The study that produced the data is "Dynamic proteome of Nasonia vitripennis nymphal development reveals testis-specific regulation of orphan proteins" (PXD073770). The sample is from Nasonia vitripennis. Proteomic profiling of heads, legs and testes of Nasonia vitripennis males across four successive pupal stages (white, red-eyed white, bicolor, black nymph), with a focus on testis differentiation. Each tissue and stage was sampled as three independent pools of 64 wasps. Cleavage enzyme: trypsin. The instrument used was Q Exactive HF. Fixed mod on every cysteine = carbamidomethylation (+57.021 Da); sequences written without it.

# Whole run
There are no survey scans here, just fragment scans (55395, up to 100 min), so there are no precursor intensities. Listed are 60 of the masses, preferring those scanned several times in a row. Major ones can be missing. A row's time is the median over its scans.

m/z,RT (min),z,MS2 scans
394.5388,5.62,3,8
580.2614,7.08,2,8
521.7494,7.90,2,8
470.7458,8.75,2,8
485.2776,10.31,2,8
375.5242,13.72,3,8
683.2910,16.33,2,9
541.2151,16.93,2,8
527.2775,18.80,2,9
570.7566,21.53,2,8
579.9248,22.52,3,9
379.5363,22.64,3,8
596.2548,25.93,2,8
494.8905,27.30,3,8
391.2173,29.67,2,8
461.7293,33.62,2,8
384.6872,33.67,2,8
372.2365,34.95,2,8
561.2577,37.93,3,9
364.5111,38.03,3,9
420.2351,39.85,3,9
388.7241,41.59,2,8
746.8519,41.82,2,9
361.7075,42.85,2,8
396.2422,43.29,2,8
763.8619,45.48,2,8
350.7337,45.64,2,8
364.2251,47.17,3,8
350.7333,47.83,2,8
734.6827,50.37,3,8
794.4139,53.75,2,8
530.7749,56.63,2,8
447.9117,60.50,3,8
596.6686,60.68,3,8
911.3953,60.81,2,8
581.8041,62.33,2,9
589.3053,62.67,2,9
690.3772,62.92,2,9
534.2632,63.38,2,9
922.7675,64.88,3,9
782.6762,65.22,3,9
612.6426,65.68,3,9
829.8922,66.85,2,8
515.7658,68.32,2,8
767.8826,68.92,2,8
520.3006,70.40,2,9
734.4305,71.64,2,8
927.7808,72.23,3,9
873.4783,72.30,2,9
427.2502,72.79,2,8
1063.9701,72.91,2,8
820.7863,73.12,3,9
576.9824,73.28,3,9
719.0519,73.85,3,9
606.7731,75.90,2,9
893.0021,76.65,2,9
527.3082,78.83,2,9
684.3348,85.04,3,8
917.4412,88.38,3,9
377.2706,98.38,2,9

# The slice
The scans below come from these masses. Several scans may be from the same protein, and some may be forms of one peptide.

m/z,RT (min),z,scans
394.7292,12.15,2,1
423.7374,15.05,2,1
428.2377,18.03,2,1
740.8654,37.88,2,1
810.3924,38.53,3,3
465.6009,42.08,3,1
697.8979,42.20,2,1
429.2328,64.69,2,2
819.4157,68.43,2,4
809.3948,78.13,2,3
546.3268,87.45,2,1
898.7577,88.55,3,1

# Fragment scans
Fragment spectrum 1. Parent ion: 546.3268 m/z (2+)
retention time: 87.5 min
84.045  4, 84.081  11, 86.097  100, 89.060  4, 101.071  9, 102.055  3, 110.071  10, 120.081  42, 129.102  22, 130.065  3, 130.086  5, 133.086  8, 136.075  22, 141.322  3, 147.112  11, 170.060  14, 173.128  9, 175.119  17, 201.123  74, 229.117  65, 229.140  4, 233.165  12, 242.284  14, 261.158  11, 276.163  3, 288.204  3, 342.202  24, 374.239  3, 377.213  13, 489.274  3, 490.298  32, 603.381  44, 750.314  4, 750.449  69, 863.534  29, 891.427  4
Proposed sequence: DLLFLLTTR - 0.99
Peaks accounted for:
imm(L/I)	86.10
imm(F)	120.08
y1	175.12
a2	201.12
b2	229.12
int LF-CO	233.17
int LF	261.16
y2	276.16
b3	342.20
y3	377.21
b4	489.27
y4	490.30
y5	603.38
y6	750.45
y7	863.53

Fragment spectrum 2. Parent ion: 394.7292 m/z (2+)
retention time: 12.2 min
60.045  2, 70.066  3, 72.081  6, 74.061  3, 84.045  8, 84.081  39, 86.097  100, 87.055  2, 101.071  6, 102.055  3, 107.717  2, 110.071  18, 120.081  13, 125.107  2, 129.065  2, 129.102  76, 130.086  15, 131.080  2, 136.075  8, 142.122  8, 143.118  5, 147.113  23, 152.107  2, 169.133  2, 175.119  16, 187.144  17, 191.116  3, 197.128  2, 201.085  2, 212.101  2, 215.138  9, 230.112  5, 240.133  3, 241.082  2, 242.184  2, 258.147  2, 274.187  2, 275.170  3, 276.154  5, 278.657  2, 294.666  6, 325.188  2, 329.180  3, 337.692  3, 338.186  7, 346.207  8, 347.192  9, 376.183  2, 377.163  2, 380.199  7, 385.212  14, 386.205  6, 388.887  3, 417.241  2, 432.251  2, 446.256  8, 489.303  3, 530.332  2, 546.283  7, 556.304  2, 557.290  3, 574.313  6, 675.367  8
Proposed sequence: LTQVAEK - 0.99
Peaks accounted for:
imm(V)	72.08
imm(T)	74.06
imm(E-H2O)	84.05
imm(K-NH3)	84.08
imm(L/I)	86.10
imm(Q)	101.07
imm(E)	102.06
y1-H2O	129.10
y1-NH3	130.09
y1	147.11
a2	187.14
b2-H2O	197.13
int AE	201.09
int TQ-H2O	212.10
b2	215.14
int TQ	230.11
y2-H2O	258.15
y2	276.15
y5-H2O 2+	278.66
b3-H2O	325.19
y3-H2O	329.18
y6 2+	338.19
y3	347.19
y4	446.26
y5-H2O	556.30
y5-NH3	557.29
y5	574.31
y6	675.37

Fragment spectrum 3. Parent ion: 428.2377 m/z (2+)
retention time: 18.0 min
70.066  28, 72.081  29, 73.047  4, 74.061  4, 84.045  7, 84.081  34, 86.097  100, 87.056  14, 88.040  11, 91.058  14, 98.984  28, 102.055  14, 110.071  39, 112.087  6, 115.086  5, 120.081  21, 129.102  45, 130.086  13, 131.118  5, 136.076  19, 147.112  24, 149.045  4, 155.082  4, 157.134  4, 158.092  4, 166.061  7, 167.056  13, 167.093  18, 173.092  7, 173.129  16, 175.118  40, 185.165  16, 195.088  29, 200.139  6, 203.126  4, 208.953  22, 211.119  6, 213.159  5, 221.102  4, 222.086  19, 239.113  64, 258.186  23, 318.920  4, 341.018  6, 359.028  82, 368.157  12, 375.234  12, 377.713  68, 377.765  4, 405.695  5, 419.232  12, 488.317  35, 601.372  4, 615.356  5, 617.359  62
Proposed sequence: THEISLR - 0.99
Peaks accounted for:
a1	74.06
imm(E-H2O)	84.05
imm(L/I)	86.10
imm(E)	102.06
imm(H)	110.07
imm(R-NH3)	112.09
y1-NH3	158.09
y1	175.12
a2	211.12
b2-H2O	221.10
b2	239.11
b3	368.16
y3	375.23
y6 2+	377.71
p-H2O 2+	419.23
y4	488.32
y5	617.36

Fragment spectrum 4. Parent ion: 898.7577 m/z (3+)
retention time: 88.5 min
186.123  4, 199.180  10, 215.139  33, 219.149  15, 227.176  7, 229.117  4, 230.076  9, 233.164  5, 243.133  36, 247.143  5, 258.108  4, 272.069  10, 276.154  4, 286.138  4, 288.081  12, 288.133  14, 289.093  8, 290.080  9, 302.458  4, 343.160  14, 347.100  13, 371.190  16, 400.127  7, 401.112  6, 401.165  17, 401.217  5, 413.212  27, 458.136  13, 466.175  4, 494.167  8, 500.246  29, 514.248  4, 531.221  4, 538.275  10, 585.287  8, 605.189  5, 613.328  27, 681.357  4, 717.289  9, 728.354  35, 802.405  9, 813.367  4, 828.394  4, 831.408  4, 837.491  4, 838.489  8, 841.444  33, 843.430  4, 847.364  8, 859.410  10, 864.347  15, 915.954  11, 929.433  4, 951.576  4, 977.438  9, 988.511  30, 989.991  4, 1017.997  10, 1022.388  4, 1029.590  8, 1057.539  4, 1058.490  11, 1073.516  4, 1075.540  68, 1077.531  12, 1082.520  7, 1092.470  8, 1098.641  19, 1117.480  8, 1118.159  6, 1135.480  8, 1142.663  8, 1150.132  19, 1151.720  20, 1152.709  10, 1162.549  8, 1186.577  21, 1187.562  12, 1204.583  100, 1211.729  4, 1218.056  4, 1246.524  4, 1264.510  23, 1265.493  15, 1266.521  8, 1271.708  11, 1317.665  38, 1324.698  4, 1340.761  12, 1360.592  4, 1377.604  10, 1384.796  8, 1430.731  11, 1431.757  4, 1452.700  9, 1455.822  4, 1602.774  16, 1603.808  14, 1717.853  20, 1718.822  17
Proposed sequence: IEQCEGFIDGDLIESFLDLSHEK - 0.99
Peaks accounted for:
int LI-CO	199.18
a2	215.14
int LI	227.18
int ID	229.12
b2	243.13
int EQ	258.11
int CE-H2O	272.07
y2	276.15
int IDG	286.14
int DGD	288.08
int CE	290.08
int CEG	347.10
b3	371.19
int IDGD	401.17
y3	413.21
int CEGF	494.17
y4	500.25
b4	531.22
y9 2+	538.28
y5	613.33
b6	717.29
y6	728.35
y7	841.44
y15 2+	859.41
b7	864.35
y16 2+	915.95
b8	977.44
y8	988.51
y18 2+	1018.00
y9-H2O	1057.54
y19-H2O 2+	1073.52
y9	1075.54
y19 2+	1082.52
b9	1092.47
y20 2+	1162.55
y10-H2O	1186.58
y10-NH3	1187.56
y10	1204.58
y21-NH3 2+	1218.06
b11-H2O	1246.52
b11	1264.51
y11	1317.67
b12-NH3	1360.59
b12	1377.60
y12	1430.73
y14	1602.77
y15	1717.85

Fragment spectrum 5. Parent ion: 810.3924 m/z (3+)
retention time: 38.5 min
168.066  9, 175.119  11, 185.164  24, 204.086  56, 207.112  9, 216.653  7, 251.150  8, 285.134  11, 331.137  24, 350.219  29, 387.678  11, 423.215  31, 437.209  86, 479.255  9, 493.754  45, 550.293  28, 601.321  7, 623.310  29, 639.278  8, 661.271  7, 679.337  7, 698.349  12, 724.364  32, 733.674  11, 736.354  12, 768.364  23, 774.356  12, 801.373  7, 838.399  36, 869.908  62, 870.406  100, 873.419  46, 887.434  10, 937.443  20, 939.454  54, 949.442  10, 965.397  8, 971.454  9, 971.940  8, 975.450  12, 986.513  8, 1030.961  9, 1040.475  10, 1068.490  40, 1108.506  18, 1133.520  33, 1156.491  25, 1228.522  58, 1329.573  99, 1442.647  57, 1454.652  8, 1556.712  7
Proposed sequence: VLHEAEGHIITCETNTGEVYR at M+1 - 0.99
Peaks accounted for:
y1	175.12
a2	185.16
int LH	251.15
b3	350.22
b8 2+	437.21
b4	479.26
b9 2+	493.75
b5	550.29
y5	623.31
b6	679.34
y6	724.36
b7	736.35
y7	838.40
b8	873.42
y8	939.45
y17 2+	975.45
b9	986.51
y18-H2O 2+	1030.96
y9	1068.49
y19 2+	1108.51
y10	1228.52
y11	1329.57
y12	1442.65

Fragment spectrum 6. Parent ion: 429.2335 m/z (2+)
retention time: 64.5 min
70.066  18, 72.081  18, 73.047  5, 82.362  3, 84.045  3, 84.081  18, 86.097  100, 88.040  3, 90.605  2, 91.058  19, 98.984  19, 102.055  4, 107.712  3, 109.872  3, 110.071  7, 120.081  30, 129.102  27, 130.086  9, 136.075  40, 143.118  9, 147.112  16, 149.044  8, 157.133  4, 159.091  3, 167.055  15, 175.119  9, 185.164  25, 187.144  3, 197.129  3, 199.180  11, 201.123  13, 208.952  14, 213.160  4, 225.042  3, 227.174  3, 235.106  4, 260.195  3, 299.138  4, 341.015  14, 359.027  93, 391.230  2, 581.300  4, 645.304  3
Proposed sequence: SIHEMLK - 0.25
Peaks accounted for:
imm(E-H2O)	84.05
imm(K-NH3)	84.08
imm(L/I)	86.10
imm(E)	102.06
imm(H)	110.07
y1-H2O	129.10
y1-NH3	130.09
y1	147.11
b2	201.12
y2	260.20
y3	391.23

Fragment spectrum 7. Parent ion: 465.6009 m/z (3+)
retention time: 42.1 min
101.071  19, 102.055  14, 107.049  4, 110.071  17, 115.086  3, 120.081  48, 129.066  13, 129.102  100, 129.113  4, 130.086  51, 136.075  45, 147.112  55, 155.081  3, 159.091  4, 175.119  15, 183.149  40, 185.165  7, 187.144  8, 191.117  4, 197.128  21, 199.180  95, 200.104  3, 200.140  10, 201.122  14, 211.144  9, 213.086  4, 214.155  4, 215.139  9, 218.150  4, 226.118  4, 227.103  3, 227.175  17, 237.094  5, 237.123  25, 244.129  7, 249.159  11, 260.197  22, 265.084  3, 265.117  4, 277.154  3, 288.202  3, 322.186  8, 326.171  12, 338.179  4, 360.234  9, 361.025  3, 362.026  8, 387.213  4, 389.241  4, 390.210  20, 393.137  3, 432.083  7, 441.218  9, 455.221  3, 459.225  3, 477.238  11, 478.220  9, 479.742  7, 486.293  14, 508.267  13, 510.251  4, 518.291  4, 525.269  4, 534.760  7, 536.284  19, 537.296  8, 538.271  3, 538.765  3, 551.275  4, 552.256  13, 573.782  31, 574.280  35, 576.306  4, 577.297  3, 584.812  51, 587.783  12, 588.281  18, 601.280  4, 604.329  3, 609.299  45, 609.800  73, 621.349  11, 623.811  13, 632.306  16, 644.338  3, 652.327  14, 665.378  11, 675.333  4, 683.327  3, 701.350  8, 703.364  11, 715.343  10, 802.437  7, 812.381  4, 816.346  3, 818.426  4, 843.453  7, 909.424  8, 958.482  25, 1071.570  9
Proposed sequence: IIPLDKDNPELK - 0.99
Peaks accounted for:
imm(E)	102.06
y1-H2O	129.10
y1-NH3	130.09
y1	147.11
a2	199.18
b2	227.18
y2	260.20
int PLD	326.17
y3	389.24
y10 3+	390.21
int KDNP	455.22
y8 2+	479.74
y4	486.29
y9 2+	536.28
y10-NH3 2+	576.31
y10 2+	584.81
y7	843.45
y8	958.48
y9	1071.57

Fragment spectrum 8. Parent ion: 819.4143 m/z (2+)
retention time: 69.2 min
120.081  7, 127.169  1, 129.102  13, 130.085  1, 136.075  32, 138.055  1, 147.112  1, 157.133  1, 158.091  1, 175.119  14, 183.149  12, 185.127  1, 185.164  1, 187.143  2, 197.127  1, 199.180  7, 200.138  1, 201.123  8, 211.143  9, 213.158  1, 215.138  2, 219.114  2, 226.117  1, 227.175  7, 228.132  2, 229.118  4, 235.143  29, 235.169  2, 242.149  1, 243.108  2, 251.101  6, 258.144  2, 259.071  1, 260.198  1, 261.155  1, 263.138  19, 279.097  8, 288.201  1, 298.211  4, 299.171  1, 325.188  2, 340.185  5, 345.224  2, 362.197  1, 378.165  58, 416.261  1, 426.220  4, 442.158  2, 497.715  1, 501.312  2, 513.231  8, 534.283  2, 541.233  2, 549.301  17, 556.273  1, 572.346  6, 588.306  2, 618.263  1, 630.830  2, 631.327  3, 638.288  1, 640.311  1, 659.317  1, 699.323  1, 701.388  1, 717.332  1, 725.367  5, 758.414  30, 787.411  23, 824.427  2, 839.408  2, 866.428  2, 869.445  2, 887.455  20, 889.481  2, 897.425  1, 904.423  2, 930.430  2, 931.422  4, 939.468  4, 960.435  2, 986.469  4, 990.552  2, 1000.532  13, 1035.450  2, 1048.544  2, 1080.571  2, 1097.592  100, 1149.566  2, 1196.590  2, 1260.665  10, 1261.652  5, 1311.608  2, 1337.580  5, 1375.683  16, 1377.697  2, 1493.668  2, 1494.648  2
Proposed sequence: VYDYPLEGEANVLR - 0.99
Peaks accounted for:
imm(Y)	136.08
y1-NH3	158.09
y1	175.12
int PL-CO	183.15
int VL-CO	185.16
int PL	211.14
int VL	213.16
a2	235.14
int YD-CO	251.10
b2	263.14
int YD	279.10
y2	288.20
int PLE	340.19
b3	378.17
int YDY	442.16
y4	501.31
a4	513.23
b4	541.23
y10 2+	549.30
y5	572.35
y11 2+	630.83
y11 2+ 13C	631.33
b5	638.29
y6	701.39
y7	758.41
y8-H2O	869.45
y8	887.46
y9	1000.53
y10-NH3	1080.57
y10	1097.59
y11	1260.67
y12	1375.68

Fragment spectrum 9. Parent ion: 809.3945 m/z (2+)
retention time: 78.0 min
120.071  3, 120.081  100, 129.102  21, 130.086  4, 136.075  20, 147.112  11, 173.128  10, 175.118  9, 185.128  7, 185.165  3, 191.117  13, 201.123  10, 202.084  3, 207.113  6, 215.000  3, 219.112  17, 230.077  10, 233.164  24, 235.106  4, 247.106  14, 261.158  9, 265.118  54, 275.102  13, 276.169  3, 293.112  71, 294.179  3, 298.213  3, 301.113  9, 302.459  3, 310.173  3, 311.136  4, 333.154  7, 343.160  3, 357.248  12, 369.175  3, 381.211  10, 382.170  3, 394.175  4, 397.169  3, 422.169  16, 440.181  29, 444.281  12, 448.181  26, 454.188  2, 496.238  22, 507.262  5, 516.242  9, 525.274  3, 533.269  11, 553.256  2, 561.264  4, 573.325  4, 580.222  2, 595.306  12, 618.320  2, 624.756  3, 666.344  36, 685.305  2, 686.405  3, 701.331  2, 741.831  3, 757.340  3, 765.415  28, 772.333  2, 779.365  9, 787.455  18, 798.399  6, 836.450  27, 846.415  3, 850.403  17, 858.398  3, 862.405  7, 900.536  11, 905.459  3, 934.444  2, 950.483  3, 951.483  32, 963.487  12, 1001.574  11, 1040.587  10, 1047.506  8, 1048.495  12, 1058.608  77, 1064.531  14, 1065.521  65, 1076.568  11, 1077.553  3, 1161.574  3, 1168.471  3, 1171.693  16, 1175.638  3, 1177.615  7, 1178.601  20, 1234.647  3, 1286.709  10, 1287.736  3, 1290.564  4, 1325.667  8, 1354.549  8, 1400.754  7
Proposed sequence: unidentified
Seems to contain ions of: FANDIGTITLESPIK (2+), giving y1 147.11, b2 219.11, b3 333.15, y3 357.25, y4 444.28, b4 448.18, b5 561.26, y5 573.33, y6 686.41, y7 787.46, y8 900.54, y10 1058.61, y11 1171.69

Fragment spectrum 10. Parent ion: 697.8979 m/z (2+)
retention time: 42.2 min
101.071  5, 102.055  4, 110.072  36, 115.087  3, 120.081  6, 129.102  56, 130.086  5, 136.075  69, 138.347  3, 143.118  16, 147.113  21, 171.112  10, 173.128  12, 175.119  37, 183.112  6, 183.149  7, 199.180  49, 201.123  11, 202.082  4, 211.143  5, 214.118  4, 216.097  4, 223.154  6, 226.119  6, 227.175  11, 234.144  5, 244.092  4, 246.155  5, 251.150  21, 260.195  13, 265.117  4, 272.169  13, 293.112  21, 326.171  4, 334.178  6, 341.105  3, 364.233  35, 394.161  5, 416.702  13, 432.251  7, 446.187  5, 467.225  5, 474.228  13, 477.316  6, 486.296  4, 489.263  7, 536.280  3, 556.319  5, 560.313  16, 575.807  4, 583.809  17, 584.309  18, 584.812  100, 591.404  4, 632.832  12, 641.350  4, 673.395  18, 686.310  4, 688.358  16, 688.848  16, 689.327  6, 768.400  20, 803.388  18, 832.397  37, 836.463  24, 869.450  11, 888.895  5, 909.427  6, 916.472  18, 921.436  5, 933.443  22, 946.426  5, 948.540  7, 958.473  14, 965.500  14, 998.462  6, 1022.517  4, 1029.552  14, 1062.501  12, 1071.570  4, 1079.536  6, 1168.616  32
The same neutral mass as scan 7, in a different charge state and at about the same time. The peaks in common include that scan's b2, y1, y2, y4, y8, y9, y9 2+ and y10 2+.
Proposed sequence: IIPLDKDNPELK - 0.99
Peaks accounted for:
imm(E)	102.06
y1-H2O	129.10
y1-NH3	130.09
y1	147.11
a2	199.18
b2	227.18
y2	260.20
int PLD	326.17
y4	486.30
y9 2+	536.28
y10-H2O 2+	575.81
y10 2+	584.81
y11-NH3 2+	632.83
y11 2+	641.35
y8	958.47
y9	1071.57
y10	1168.62
Probably co-isolated: ILHLLGQEGPTSK (2+), giving y2 234.14, b3 364.23, b4 477.32, y5 489.26, y8 803.39, y9 916.47, y10 1029.55

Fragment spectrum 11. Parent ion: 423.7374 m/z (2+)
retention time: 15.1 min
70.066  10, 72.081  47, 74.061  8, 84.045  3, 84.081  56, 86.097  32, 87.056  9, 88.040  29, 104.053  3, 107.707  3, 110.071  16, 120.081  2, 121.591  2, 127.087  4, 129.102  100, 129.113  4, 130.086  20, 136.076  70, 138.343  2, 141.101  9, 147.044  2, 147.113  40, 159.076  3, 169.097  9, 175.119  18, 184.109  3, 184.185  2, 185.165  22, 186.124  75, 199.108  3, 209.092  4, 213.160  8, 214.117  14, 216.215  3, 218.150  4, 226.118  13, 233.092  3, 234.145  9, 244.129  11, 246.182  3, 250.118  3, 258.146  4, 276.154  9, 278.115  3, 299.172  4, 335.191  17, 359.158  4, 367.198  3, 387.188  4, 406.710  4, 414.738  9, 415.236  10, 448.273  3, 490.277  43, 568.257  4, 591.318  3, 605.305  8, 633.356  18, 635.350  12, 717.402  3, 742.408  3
Proposed sequence: NVNAITSK - 0.98
Peaks accounted for:
imm(V)	72.08
imm(T)	74.06
imm(K-NH3)	84.08
imm(L/I)	86.10
a1	87.06
y1-H2O	129.10
y1-NH3	130.09
y1	147.11
a2	186.12
b2	214.12
y2	234.15
int NAI	299.17
y3	335.19
y4	448.27
y6	633.36

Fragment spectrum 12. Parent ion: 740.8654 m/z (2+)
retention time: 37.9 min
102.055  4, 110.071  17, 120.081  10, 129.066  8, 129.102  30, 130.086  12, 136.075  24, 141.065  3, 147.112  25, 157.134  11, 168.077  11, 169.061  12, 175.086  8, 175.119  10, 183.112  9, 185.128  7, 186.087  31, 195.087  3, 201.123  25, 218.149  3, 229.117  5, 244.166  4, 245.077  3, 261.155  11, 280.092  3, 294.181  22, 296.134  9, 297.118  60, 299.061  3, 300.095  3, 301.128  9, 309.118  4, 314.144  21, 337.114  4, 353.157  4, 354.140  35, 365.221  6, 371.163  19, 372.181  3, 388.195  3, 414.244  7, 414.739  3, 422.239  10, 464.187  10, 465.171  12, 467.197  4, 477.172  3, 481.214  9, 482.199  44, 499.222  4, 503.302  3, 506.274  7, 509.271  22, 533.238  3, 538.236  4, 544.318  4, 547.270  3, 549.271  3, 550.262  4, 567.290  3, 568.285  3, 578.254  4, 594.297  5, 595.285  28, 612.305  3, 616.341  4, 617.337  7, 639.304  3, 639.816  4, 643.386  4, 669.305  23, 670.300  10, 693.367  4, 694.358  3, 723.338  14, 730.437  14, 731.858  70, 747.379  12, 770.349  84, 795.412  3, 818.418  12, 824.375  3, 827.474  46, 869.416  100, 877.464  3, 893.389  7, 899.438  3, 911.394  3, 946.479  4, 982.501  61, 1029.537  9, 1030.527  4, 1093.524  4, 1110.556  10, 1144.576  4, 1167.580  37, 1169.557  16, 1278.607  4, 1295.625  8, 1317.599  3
Proposed sequence: QGQGQIVTCSGAFK - 0.99
Peaks accounted for:
imm(F)	120.08
int GA	129.07
y1-H2O	129.10
y1-NH3	130.09
y1	147.11
b2-H2O	168.08
b2-NH3	169.06
int VT-H2O	183.11
b2	186.09
int VT	201.12
y2	294.18
b3-H2O	296.13
b3-NH3	297.12
b3	314.14
b4-H2O	353.16
b4-NH3	354.14
y3	365.22
b4	371.16
y4	422.24
b5-H2O	481.21
b5-NH3	482.20
b5	499.22
y5	509.27
y10-NH3 2+	547.27
b6-H2O	594.30
b6-NH3	595.29
b6	612.31
y12-NH3 2+	639.82
y6	669.31
b7-H2O	693.37
b7-NH3	694.36
p-H2O 2+	731.86
y7	770.35
y8	869.42
y9	982.50
y10-NH3	1093.52
y10	1110.56
y11	1167.58
y12-NH3	1278.61
y12	1295.63
b13-NH3	1317.60

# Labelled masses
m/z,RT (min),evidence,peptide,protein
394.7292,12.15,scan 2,LTQVAEK,DNA damage-binding protein 1 (A0A7M7LMT6)
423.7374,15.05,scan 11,NVNAITSK,AIMP2 thioredoxin-like domain-containing protein (A0A7M7LKF4)
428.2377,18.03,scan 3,THEISLR,DNA damage-binding protein 1 (A0A7M7LMT6)
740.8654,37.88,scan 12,QGQGQIVTCSGAFK,DNA damage-binding protein 1 (A0A7M7LMT6)
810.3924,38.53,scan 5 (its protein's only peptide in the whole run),VLHEAEGHIITCETNTGEVYR at M+1,Small nuclear ribonucleoprotein Sm D3 (A0A7M7LJL9) (rests on one peptide)
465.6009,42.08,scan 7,IIPLDKDNPELK,DNA damage-binding protein 1 (A0A7M7LMT6)
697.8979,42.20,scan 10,IIPLDKDNPELK,DNA damage-binding protein 1 (A0A7M7LMT6)
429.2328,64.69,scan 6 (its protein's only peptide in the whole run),SIHEMLK (only a guess),"AH domain-containing protein (A0A7M7J721), if the peptide is right (rests on one peptide)"
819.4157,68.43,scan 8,VYDYPLEGEANVLR,AIMP2 thioredoxin-like domain-containing protein (A0A7M7LKF4)
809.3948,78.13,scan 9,unassigned,-
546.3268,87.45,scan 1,DLLFLLTTR,DNA damage-binding protein 1 (A0A7M7LMT6)
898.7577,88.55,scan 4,IEQCEGFIDGDLIESFLDLSHEK,DNA damage-binding protein 1 (A0A7M7LMT6)

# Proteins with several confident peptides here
- Scans 1, 2, 3, 4, 7, 10 and 12: 6 peptides of DNA damage-binding protein 1 (A0A7M7LMT6). These scans cover residues 78-86, 145-156, 195-201, 373-386, 858-864 and 1082-1104 of its 1140 residues.
- Scans 8 and 11: 2 peptides of AIMP2 thioredoxin-like domain-containing protein (100121495, A0A7M7LKF4). These scans cover residues 202-215 and 253-260 of its 314 residues.